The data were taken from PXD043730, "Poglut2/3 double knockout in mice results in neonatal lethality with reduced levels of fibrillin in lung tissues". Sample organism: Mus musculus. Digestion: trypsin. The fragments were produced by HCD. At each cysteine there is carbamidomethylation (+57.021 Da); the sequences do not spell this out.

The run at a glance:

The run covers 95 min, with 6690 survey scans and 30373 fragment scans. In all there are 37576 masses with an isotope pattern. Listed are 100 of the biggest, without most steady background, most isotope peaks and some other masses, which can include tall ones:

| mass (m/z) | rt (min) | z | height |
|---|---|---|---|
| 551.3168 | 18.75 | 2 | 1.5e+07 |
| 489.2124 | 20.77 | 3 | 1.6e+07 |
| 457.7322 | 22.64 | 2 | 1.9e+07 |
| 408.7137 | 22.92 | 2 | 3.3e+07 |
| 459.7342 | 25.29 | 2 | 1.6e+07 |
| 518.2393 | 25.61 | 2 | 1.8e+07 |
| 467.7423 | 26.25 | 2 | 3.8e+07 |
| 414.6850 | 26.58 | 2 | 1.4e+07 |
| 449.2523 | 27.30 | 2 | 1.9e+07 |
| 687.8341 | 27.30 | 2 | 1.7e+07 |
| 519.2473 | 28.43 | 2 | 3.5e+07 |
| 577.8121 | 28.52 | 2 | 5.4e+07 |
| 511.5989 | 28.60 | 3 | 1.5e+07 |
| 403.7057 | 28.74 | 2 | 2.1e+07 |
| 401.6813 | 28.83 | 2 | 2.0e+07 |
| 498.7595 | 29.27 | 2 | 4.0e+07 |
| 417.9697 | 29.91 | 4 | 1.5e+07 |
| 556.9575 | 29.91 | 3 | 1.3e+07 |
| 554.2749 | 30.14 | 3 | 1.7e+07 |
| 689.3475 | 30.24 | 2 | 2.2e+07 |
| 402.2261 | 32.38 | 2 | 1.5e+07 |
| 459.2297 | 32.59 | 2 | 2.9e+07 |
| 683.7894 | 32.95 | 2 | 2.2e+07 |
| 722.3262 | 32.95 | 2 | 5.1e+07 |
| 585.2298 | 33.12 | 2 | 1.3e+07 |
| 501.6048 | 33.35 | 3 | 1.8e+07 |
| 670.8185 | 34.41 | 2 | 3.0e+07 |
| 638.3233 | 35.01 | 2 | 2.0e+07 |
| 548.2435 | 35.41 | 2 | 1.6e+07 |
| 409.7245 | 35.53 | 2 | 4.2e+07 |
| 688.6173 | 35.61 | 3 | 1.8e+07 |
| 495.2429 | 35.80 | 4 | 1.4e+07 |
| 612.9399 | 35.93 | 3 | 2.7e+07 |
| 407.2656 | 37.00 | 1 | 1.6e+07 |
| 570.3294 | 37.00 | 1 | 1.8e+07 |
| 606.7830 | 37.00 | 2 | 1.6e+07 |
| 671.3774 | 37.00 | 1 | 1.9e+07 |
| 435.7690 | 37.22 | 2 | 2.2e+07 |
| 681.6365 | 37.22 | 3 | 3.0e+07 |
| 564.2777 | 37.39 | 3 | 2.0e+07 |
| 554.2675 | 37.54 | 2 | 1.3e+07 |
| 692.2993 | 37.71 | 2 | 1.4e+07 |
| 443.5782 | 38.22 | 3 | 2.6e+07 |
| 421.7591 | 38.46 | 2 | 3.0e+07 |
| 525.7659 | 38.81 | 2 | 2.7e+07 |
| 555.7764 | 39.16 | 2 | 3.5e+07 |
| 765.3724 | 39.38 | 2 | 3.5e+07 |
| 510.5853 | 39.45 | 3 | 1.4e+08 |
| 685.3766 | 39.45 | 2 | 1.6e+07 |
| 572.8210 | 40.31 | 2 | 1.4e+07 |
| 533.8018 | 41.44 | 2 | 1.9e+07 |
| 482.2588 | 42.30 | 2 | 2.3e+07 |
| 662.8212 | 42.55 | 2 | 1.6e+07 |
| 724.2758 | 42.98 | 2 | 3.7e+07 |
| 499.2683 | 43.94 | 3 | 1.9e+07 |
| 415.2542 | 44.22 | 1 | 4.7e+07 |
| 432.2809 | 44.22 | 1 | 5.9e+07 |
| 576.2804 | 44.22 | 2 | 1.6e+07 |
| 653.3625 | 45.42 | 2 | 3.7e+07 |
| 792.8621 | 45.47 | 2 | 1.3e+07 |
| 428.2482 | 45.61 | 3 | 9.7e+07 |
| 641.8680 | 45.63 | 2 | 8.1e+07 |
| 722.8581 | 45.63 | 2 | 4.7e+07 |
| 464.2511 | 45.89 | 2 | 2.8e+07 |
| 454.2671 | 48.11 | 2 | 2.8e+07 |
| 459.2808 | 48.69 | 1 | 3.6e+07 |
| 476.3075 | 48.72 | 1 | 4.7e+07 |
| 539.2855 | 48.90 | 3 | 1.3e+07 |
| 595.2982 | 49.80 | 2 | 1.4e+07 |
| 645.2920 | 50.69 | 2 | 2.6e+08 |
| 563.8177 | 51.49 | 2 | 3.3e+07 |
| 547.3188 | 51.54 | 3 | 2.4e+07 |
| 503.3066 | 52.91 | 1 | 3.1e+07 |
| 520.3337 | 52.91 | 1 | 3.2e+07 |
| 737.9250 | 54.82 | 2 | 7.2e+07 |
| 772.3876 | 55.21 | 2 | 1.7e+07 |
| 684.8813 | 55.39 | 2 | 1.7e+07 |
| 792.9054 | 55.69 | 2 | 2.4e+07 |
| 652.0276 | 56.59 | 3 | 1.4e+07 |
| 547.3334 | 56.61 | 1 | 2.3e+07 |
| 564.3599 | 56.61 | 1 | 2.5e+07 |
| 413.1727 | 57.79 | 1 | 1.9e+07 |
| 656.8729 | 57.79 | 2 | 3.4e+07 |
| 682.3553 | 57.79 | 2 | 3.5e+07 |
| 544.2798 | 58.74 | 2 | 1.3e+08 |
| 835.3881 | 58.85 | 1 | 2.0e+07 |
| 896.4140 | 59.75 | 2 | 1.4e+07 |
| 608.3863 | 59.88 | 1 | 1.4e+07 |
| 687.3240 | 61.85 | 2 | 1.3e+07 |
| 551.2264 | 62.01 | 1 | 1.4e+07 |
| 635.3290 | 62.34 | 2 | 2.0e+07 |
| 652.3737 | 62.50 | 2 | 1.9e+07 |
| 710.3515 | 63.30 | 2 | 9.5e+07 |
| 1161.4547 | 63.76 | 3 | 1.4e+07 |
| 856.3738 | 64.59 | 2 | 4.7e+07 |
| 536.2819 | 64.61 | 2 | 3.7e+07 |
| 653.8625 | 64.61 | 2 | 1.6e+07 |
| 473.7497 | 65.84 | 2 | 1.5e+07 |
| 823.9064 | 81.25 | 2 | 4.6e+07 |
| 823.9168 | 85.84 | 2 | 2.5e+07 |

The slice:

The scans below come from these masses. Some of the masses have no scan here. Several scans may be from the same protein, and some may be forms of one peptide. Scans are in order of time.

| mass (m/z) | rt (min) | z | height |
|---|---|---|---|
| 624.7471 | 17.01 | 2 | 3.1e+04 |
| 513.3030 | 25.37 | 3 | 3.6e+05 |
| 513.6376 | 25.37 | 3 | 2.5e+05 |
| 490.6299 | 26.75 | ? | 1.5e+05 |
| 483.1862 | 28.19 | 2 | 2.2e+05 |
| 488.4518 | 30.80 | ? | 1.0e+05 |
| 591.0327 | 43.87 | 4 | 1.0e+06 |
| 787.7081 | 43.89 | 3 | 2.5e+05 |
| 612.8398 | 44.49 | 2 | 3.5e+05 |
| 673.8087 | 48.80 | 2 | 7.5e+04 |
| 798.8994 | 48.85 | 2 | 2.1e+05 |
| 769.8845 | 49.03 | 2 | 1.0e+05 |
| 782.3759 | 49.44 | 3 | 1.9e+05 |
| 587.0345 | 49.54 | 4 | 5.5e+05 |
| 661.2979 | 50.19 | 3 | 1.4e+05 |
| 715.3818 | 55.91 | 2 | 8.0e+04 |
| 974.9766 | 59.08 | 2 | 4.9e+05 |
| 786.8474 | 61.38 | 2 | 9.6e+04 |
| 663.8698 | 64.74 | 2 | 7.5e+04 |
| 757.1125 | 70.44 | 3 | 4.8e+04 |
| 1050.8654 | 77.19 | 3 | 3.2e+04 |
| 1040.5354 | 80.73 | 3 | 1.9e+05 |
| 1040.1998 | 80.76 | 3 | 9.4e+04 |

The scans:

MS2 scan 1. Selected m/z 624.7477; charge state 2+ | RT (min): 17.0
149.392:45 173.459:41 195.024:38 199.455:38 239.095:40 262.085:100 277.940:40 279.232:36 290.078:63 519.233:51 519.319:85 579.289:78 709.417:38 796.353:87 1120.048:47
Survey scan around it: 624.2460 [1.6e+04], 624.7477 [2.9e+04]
Annotated peaks: {"y5": 519.233, "y7": 796.353, "b2": 290.078, "a2": 262.085}
Proposed sequence: ECYYNLNDAS
How sure: toss-up
Lower-ranked matches: n/a
Source protein: Latent-transforming growth factor beta-binding protein 1 (Ltbp1, Q8CG19), if the peptide is right

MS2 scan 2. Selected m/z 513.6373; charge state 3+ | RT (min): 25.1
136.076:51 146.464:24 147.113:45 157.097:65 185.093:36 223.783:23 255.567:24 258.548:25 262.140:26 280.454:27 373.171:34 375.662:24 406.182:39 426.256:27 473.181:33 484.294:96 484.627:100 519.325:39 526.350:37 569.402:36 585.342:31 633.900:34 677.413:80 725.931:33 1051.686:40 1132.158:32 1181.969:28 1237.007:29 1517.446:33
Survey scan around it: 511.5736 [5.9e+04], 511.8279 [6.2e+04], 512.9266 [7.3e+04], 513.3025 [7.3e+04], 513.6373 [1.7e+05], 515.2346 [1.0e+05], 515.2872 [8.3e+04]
Annotated peaks: {"y1": 147.113, "y5": 569.402, "y9": 1051.686, "y9(2+)": 526.350, "y11(2+)": 633.900, "y12(2+)": 677.413, "y13(2+)": 725.931, "y13(3+)": 484.294, "b2": 185.093, "a2": 157.097, "y13(3+) 13C": 484.627}
Proposed sequence: SPSSQPEKKPLLVK isolated at M+1
How sure: very likely
Lower-ranked matches: n/a
Source protein: Fibroblast growth factor-binding protein 3 (Fgfbp3, Q1HCM0)

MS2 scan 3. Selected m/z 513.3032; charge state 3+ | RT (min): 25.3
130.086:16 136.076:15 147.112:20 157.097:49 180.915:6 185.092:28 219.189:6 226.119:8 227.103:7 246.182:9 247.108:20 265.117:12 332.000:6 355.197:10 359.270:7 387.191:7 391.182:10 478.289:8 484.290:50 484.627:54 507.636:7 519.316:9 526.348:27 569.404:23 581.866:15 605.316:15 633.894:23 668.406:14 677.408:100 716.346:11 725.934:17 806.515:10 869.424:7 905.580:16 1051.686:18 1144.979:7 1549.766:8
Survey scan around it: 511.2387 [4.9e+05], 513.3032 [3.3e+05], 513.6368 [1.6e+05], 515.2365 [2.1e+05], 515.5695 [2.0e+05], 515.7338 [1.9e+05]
Annotated peaks: {"y1": 147.112, "y2": 246.182, "y3": 359.270, "y5": 569.404, "y9": 1051.686, "y9(2+)": 526.348, "y11(2+)": 633.894, "y12(2+)": 677.408, "y13(2+)": 725.934, "y13(3+)": 484.290, "b2": 185.092, "y1-NH3": 130.086, "y10-NH3(2+)": 581.866, "y12-H2O(2+)": 668.406, "a2": 157.097, "internal QP": 226.119, "internal PE": 227.103, "internal PEK": 355.197, "y13(3+) 13C": 484.627}
Proposed sequence: SPSSQPEKKPLLVK
How sure: near certain
Lower-ranked matches: n/a
Source protein: Fibroblast growth factor-binding protein 3 (Fgfbp3, Q1HCM0)

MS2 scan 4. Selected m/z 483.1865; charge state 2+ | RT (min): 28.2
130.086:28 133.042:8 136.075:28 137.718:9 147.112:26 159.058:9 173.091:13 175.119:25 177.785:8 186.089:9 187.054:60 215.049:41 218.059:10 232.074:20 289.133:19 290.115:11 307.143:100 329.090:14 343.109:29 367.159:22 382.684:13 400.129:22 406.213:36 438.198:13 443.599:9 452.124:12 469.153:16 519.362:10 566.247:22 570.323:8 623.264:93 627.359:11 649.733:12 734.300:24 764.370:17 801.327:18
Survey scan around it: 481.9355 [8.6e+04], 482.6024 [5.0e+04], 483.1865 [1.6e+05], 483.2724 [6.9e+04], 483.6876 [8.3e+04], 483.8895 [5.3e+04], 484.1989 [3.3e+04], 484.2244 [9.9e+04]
Annotated peaks: {"y1": 147.112, "y2": 307.143, "y3": 406.213, "y4": 566.247, "y5": 623.264, "y6": 734.300, "b2": 232.074, "b3": 343.109, "b4": 400.129, "y1-NH3": 130.086, "y2-H2O": 289.133, "y2-NH3": 290.115, "a1": 133.042, "internal GC": 218.059, "internal Q[Ammonia-loss]GC": 329.090}
Proposed sequence: CAQ[Ammonia-loss]GCVCK
How sure: likely
Lower-ranked matches: n/a
Source protein: Metallothionein-1 (Mt1, P02802), if the peptide is right

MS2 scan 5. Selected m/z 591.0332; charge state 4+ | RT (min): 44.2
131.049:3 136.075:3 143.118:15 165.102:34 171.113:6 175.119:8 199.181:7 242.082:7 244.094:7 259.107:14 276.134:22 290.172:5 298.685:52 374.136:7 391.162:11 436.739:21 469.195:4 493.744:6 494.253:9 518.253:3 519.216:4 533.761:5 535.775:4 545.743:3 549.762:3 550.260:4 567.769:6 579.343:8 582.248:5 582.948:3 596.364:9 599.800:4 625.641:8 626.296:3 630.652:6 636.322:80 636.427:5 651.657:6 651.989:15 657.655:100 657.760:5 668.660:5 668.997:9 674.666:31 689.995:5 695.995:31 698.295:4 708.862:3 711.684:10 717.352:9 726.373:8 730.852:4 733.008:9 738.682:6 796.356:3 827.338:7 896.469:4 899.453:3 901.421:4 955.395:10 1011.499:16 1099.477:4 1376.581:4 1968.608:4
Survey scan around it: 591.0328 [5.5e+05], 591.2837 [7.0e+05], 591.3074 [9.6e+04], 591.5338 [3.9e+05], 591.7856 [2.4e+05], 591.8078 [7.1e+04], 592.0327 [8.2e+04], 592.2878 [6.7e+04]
Annotated peaks: {"y1": 175.119, "y5": 596.364, "y5(2+)": 298.685, "y7(2+)": 436.739, "y8(2+)": 494.253, "y9(2+)": 567.769, "y12(2+)": 730.852, "y16(3+)": 657.655, "y17(3+)": 695.995, "y18(3+)": 738.682, "b2": 276.134, "b3": 391.162, "b7": 901.421, "b9(2+)": 550.260, "y5-NH3": 579.343, "y5-NH3(2+)": 290.172, "y9-CH4SO(2+)": 535.775, "b2-NH3": 259.107, "b3-NH3": 374.136, "internal QD": 244.094}
Proposed sequence: FQDPQREPTQM[Oxidation]DFEPPRAR
How sure: near certain
Lower-ranked matches: n/a
Source protein: Carboxypeptidase Z (Cpz, Q8R4V4)

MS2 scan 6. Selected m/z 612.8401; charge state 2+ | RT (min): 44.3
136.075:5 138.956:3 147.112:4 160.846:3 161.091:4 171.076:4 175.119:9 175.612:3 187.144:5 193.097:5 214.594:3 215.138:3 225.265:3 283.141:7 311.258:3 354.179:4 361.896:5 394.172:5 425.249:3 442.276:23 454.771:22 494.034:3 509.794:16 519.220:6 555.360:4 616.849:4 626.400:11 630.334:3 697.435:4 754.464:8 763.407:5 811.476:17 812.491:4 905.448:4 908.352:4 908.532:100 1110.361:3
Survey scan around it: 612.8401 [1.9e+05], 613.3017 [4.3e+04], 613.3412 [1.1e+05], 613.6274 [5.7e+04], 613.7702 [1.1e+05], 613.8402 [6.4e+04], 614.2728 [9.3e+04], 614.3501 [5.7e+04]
Annotated peaks: {"y1": 175.119, "y4": 442.276, "y5": 555.360, "y6": 626.400, "y7": 697.435, "y8": 754.464, "y9": 811.476, "y10": 908.532, "y10(2+)": 454.771, "y4-NH3": 425.249, "b2-H2O": 171.076, "a2": 161.091, "internal QPG": 283.141, "internal PGGAA": 354.179}
Proposed sequence: TSQPGGAALPGLR
How sure: near certain
Lower-ranked matches: n/a
Source protein: Latent-transforming growth factor beta-binding protein 1 (Ltbp1, Q8CG19)

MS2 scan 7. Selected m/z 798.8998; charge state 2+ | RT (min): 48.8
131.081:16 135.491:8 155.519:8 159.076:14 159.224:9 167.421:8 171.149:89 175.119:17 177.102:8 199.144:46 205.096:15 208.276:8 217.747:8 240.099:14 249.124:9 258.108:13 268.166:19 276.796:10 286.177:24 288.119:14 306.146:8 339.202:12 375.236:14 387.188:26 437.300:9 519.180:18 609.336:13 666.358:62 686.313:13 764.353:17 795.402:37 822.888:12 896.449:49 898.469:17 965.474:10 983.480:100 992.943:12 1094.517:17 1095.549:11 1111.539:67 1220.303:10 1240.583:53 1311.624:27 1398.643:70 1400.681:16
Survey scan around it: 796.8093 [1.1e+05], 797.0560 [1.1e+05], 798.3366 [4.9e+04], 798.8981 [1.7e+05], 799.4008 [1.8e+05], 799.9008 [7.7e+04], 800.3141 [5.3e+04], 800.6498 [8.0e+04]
Annotated peaks: {"y1": 175.119, "y3": 375.236, "y5": 609.336, "y6": 666.358, "y7": 795.402, "y8": 896.449, "y9": 983.480, "y10": 1111.539, "y11": 1240.583, "y12": 1311.624, "y13": 1398.643, "b2": 199.144, "b3": 286.177, "y9-H2O": 965.474, "y10-NH3": 1094.517, "b3-H2O": 268.166, "b4-H2O": 339.202, "a2": 171.149, "internal SA-CO": 131.081, "internal SA": 159.076, "internal EQ-H2O": 240.099, "internal EQ": 258.108, "internal SAE": 288.119, "internal VSAE": 387.188}
Proposed sequence: VVSAEQSTEGSFSLR
How sure: near certain
Lower-ranked matches: n/a
Source protein: Latent-transforming growth factor beta-binding protein 1 (Ltbp1, Q8CG19)

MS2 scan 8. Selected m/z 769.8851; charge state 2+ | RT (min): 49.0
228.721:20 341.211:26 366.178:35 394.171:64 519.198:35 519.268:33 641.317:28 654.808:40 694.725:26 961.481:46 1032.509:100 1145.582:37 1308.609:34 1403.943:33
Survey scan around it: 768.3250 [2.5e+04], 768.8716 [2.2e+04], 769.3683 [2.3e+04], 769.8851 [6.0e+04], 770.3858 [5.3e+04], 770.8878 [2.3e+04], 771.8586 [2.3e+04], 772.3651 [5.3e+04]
Annotated peaks: {"y8": 961.481, "y9": 1032.509, "y10": 1145.582, "b3": 394.171, "a3": 366.178}
Proposed sequence: [Acetyl]-VDHLANTEINSQR
How sure: very likely
Lower-ranked matches: n/a
Source protein: Pleckstrin homology domain-containing family F member 1 (Plekhf1, Q3TB82)

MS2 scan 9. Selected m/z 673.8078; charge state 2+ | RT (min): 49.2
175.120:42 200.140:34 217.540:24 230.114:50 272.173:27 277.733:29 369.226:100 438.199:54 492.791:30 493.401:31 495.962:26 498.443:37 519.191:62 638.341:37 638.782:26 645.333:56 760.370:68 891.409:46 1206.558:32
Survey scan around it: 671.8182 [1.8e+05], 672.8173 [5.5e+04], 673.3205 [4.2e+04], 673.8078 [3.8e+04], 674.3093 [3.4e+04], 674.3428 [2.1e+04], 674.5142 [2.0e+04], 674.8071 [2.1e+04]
Annotated peaks: {"y1": 175.120, "y2": 272.173, "y3": 369.226, "y5": 645.333, "y6": 760.370, "y7": 891.409, "b4-H2O": 438.199, "internal TQ": 230.114}
Proposed sequence: EPTQMDFEPPR
How sure: near certain
Lower-ranked matches: n/a
Source protein: Carboxypeptidase Z (Cpz, Q8R4V4)

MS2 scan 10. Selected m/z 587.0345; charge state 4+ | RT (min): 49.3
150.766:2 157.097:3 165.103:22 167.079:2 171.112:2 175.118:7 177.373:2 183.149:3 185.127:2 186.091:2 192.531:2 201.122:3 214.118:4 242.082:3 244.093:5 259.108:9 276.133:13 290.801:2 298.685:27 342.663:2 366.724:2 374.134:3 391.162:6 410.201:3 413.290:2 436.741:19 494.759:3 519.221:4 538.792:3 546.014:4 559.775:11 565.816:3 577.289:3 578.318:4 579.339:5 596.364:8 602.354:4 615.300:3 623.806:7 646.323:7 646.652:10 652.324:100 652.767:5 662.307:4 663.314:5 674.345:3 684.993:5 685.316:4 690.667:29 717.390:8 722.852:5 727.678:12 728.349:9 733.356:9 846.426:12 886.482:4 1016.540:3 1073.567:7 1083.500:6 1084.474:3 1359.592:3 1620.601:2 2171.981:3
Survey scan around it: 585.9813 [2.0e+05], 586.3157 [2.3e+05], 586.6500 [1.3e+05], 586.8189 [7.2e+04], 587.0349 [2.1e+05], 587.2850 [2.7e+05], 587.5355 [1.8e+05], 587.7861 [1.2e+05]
Compared with scan 5, this peptide measures about 15.99 Da lighter. Shared peaks include that scan's b2, b3, y1, y5, y5(2+) and y7(2+). Shifted by that mass, divided by the ion's charge: scan 5's y9(2+) to 559.775, y12(2+) to 722.852, y16(3+) to 652.324, y17(3+) to 690.667, y18(3+) to 733.356.
Annotated peaks: {"y1": 175.118, "y5": 596.364, "y5(2+)": 298.685, "y7(2+)": 436.741, "y9(2+)": 559.775, "y10(2+)": 623.806, "y12(2+)": 722.852, "y14(3+)": 577.289, "y16(3+)": 652.324, "y17(3+)": 690.667, "y18(3+)": 733.356, "b2": 276.133, "b3": 391.162, "y5-NH3": 579.339, "b2-NH3": 259.108, "b3-NH3": 374.134, "internal QD": 244.093}
Proposed sequence: FQDPQREPTQMDFEPPRAR
How sure: near certain
Lower-ranked matches: n/a
Source protein: Carboxypeptidase Z (Cpz, Q8R4V4)
Probably co-isolated: VGGLEDQLSVR, charge 2, m/z 586.82; its peaks: b2 157.097, b3 214.118, y6 717.390, y9 1016.540, y10 1073.567

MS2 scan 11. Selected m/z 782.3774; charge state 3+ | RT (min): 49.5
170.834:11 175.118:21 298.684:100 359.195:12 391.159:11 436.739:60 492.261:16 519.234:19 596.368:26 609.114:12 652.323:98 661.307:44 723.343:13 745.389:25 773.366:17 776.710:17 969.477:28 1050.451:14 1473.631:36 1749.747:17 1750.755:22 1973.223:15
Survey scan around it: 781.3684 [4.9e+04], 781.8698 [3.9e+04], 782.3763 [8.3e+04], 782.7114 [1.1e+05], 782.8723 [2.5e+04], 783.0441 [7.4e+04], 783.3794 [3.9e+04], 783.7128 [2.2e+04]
The same neutral mass as scan 10, in a different charge state and at about the same time. Shared peaks include scan 10's b3, y1, y5(2+), y7(2+) and y16(3+).
Annotated peaks: {"y1": 175.118, "y5(2+)": 298.684, "y7(2+)": 436.739, "y16(3+)": 652.323, "b3": 391.159, "b12": 1473.631, "b14": 1749.747, "b14 13C": 1750.755}
Proposed sequence: FQDPQREPTQMDFEPPRAR
How sure: toss-up
Lower-ranked matches: n/a
Source protein: Carboxypeptidase Z (Cpz, Q8R4V4), if the peptide is right

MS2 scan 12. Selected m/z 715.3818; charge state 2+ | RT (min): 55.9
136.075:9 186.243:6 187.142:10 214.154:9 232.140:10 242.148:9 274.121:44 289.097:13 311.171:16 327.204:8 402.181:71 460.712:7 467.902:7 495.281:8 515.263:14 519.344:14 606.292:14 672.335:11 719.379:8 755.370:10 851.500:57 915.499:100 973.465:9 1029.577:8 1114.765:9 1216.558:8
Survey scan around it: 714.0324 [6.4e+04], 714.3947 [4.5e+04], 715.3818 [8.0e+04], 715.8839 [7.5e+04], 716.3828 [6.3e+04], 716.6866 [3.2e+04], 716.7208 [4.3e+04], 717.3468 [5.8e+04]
Annotated peaks: {"y6": 606.292, "y7": 719.379, "y9": 915.499, "b2": 274.121, "b3": 402.181, "b4": 515.263, "y3-CH4SO": 327.204, "y9-CH4SO": 851.500, "internal QI-CO": 214.154, "internal QI": 242.148, "internal CQ": 289.097}
Proposed sequence: LCQIPVLGASM[Oxidation]PK
How sure: very likely
Lower-ranked matches: n/a
Source protein: Latent-transforming growth factor beta-binding protein 1 (Ltbp1, Q8CG19)

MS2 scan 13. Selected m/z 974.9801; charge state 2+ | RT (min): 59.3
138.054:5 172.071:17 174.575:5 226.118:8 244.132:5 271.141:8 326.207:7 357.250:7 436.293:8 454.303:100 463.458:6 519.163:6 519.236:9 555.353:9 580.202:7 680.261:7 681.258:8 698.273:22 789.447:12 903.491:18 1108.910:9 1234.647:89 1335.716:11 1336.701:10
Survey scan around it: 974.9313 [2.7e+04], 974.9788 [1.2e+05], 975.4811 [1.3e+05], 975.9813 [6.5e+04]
Annotated peaks: {"y3": 357.250, "y4": 454.303, "y5": 555.353, "y7": 789.447, "y8": 903.491, "y11": 1234.647, "y12": 1335.716, "b2": 172.071, "b3": 271.141, "y4-H2O": 436.293, "b7-NH3": 698.273}
Proposed sequence: GNVDNNTPYANSFTPPIK
How sure: near certain
Lower-ranked matches: n/a
Source protein: EGF-like repeat and discoidin I-like domain-containing protein 3 (Edil3, O35474)

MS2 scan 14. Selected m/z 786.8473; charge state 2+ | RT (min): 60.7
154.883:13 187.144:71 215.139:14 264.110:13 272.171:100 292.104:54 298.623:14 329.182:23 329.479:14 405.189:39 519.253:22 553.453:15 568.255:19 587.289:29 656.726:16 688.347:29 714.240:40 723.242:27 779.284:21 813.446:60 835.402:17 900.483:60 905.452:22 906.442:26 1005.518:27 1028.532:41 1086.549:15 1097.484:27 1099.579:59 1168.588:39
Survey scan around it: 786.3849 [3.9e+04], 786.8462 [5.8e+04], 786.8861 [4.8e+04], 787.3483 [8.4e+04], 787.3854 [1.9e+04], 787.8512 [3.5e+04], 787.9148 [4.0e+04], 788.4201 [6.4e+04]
Annotated peaks: {"y2": 272.171, "y4": 587.289, "y5": 688.347, "y6": 835.402, "y8": 1097.484, "b2": 215.139, "b3": 329.182, "a2": 187.144}
Proposed sequence: TLNM[Oxidation]DM[Oxidation]FTWEPR
How sure: near certain
Lower-ranked matches: n/a
Source protein: EGF-like repeat and discoidin I-like domain-containing protein 3 (Edil3, O35474)

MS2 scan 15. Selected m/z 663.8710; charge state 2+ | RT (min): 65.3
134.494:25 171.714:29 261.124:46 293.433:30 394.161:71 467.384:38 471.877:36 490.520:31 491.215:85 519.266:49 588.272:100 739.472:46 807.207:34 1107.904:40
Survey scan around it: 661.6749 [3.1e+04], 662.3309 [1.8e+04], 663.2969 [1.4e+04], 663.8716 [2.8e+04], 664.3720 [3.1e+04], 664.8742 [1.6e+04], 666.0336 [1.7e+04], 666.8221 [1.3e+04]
Annotated peaks: {"y3": 394.161, "y4": 491.215, "y5": 588.272, "b7": 739.472, "internal PY": 261.124}
Proposed sequence: LKVLDGIPPPYD
How sure: very likely
Lower-ranked matches: n/a
Source protein: Large ribosomal subunit protein uL13 (Rpl13a, P19253)

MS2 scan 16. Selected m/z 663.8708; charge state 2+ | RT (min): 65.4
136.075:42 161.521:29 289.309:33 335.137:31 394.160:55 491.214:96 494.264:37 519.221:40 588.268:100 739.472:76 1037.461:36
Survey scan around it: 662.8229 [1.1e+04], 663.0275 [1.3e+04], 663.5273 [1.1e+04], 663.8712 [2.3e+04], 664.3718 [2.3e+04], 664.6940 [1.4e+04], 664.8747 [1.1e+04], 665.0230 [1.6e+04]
Same precursor as scan 15 and at about the same time. Shared peaks include scan 15's b7, y3, y4 and y5.
Annotated peaks: {"y3": 394.160, "y4": 491.214, "y5": 588.268, "b7": 739.472, "imm. Y": 136.075}
Proposed sequence: LKVLDGIPPPYD
How sure: very likely
Lower-ranked matches: n/a
Source protein: Large ribosomal subunit protein uL13 (Rpl13a, P19253)

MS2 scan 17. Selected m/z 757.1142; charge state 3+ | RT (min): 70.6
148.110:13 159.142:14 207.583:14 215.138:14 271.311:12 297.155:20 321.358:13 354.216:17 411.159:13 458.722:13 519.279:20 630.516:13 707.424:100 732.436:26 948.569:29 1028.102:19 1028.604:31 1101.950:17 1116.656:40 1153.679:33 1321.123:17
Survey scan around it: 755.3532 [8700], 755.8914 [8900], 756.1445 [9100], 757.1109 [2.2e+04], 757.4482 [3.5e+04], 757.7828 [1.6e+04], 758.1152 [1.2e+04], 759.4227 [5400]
Annotated peaks: {"y7": 707.424, "y7(2+)": 354.216, "y10": 948.569, "y12": 1116.656, "y21(2+)": 1028.102, "b2": 215.138, "b11": 1153.679, "internal PAGA": 297.155, "y21(2+) 13C": 1028.604}
Proposed sequence: ITYVVRPGPGLPAGALPLAGPPR
How sure: toss-up
Lower-ranked matches: n/a
Source protein: Latent-transforming growth factor beta-binding protein 1 (Ltbp1, Q8CG19), if the peptide is right

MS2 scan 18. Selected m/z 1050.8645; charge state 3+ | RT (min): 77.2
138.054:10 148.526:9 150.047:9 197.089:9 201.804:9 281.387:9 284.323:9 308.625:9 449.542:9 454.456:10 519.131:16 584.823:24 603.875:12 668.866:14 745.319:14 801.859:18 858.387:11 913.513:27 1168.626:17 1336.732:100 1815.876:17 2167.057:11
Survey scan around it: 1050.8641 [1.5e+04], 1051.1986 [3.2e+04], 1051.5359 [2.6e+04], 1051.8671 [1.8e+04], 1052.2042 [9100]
Annotated peaks: {"y9": 913.513, "y12": 1168.626, "y12(2+)": 584.823, "y14": 1336.732, "y14(2+)": 668.866, "b12(2+)": 745.319, "b13(2+)": 801.859, "b14(2+)": 858.387}
Proposed sequence: FVSPEQHACSW[Dioxidation]QLLVPAPGTPTGGELALR
How sure: long shot
Lower-ranked matches: n/a
Source protein: Fibroblast growth factor-binding protein 3 (Fgfbp3, Q1HCM0), if the peptide is right

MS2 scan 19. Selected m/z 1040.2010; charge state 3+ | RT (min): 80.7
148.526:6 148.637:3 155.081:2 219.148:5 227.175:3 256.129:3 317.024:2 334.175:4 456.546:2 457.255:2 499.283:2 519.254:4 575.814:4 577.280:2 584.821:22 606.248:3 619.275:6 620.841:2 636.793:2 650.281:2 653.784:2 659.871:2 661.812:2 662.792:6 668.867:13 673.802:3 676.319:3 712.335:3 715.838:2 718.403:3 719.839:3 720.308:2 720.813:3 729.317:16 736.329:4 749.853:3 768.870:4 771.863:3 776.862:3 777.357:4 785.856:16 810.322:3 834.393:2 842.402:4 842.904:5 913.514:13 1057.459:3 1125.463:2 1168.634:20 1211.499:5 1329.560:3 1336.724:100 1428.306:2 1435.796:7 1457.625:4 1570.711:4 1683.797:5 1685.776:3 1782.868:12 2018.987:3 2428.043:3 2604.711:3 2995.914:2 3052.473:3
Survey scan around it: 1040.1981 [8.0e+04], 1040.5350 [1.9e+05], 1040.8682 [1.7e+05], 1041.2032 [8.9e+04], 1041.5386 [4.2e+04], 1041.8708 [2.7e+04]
Annotated peaks: {"y9": 913.514, "y9(2+)": 457.255, "y12": 1168.634, "y12(2+)": 584.821, "y14": 1336.724, "y14(2+)": 668.867, "y15": 1435.796, "y15(2+)": 718.403, "b3": 334.175, "b11": 1329.560, "b12": 1457.625, "b12(2+)": 729.317, "b13": 1570.711, "b13(2+)": 785.856, "b14": 1683.797, "b14(2+)": 842.402, "b15": 1782.868, "y12-H2O(2+)": 575.814, "b12-H2O(2+)": 720.308, "b13-H2O(2+)": 776.862, "a2": 219.148, "internal PG": 155.081, "internal LL": 227.175, "internal PGT": 256.129, "b12-H2O(2+) 13C": 720.813, "b13-H2O(2+) 13C": 777.357, "b14(2+) 13C": 842.904}
Proposed sequence: FVSPEQHACSWQLLVPAPGTPTGGELALR
How sure: very likely
Lower-ranked matches: n/a
Source protein: Fibroblast growth factor-binding protein 3 (Fgfbp3, Q1HCM0)

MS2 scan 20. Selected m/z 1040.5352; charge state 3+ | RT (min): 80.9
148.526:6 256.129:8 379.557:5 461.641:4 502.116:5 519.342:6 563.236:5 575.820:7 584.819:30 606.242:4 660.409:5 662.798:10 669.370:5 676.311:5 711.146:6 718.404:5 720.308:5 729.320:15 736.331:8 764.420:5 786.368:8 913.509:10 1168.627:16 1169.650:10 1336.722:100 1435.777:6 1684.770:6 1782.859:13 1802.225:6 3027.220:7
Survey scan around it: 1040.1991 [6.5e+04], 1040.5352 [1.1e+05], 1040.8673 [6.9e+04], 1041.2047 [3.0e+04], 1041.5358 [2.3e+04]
Annotated peaks: {"y9": 913.509, "y12": 1168.627, "y12(2+)": 584.819, "y14": 1336.722, "y15": 1435.777, "y15(2+)": 718.404, "b12(2+)": 729.320, "b15": 1782.859, "y12-H2O(2+)": 575.820, "b10-H2O(2+)": 563.236, "b12-H2O(2+)": 720.308, "internal PGT": 256.129}
Proposed sequence: FVSPEQHACSWQLLVPAPGTPTGGELALR isolated at M+1
How sure: toss-up
Lower-ranked matches: n/a
Source protein: Fibroblast growth factor-binding protein 3 (Fgfbp3, Q1HCM0), if the peptide is right

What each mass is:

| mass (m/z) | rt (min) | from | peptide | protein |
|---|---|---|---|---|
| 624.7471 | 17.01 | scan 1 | ECYYNLNDAS (uncertain) | Ltbp1, if the peptide is right |
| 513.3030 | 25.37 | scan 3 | SPSSQPEKKPLLVK | Fgfbp3 |
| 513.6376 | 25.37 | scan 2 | SPSSQPEKKPLLVK isolated at M+1 | Fgfbp3 |
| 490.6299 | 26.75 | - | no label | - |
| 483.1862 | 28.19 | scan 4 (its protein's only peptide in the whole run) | CAQ[Ammonia-loss]GCVCK (uncertain) | Mt1, if the peptide is right (rests on one peptide) |
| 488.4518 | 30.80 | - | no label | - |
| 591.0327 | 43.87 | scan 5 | FQDPQREPTQM[Oxidation]DFEPPRAR | Cpz |
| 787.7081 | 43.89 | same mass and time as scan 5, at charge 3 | FQDPQREPTQM[Oxidation]DFEPPRAR | Cpz |
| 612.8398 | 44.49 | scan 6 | TSQPGGAALPGLR | Ltbp1 |
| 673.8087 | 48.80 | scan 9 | EPTQMDFEPPR | Cpz |
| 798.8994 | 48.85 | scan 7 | VVSAEQSTEGSFSLR | Ltbp1 |
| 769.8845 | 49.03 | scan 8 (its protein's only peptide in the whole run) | [Acetyl]-VDHLANTEINSQR | Plekhf1 (rests on one peptide) |
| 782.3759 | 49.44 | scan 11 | FQDPQREPTQMDFEPPRAR (uncertain) | Cpz, if the peptide is right |
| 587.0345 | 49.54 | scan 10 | FQDPQREPTQMDFEPPRAR | Cpz |
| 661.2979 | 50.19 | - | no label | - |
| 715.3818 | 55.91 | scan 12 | LCQIPVLGASM[Oxidation]PK | Ltbp1 |
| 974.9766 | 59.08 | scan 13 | GNVDNNTPYANSFTPPIK | Edil3 |
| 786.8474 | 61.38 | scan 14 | TLNM[Oxidation]DM[Oxidation]FTWEPR | Edil3 |
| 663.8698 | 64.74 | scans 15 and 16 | LKVLDGIPPPYD | Rpl13a |
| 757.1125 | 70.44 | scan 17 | ITYVVRPGPGLPAGALPLAGPPR (uncertain) | Ltbp1, if the peptide is right |
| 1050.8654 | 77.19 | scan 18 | FVSPEQHACSW[Dioxidation]QLLVPAPGTPTGGELALR (only a guess) | Fgfbp3, if the peptide is right |
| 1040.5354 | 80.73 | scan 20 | FVSPEQHACSWQLLVPAPGTPTGGELALR isolated at M+1 (uncertain) | Fgfbp3, if the peptide is right |
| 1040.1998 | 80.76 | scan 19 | FVSPEQHACSWQLLVPAPGTPTGGELALR | Fgfbp3 |

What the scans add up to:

- Scans 2, 3 and 19: 2 peptides of Fibroblast growth factor-binding protein 3 (Fgfbp3, Q1HCM0). These scans cover residues 52-80 and 177-190 of its 245 residues. Scans 18 and 20 may belong here too.
- Scans 5, 9 and 10: 2 peptides of Carboxypeptidase Z (Cpz, Q8R4V4). These scans cover residues 607-625 of its 654 residues. Scan 11 may belong here too.
- Scans 6, 7 and 12: 3 peptides of Latent-transforming growth factor beta-binding protein 1 (Ltbp1, Q8CG19). These scans cover residues 83-95, 311-325 and 421-433 of its 1712 residues. Scans 1 and 17 may belong here too.
- Scans 13 and 14: 2 peptides of EGF-like repeat and discoidin I-like domain-containing protein 3 (Edil3, O35474). These scans cover residues 273-290 and 343-354 of its 480 residues.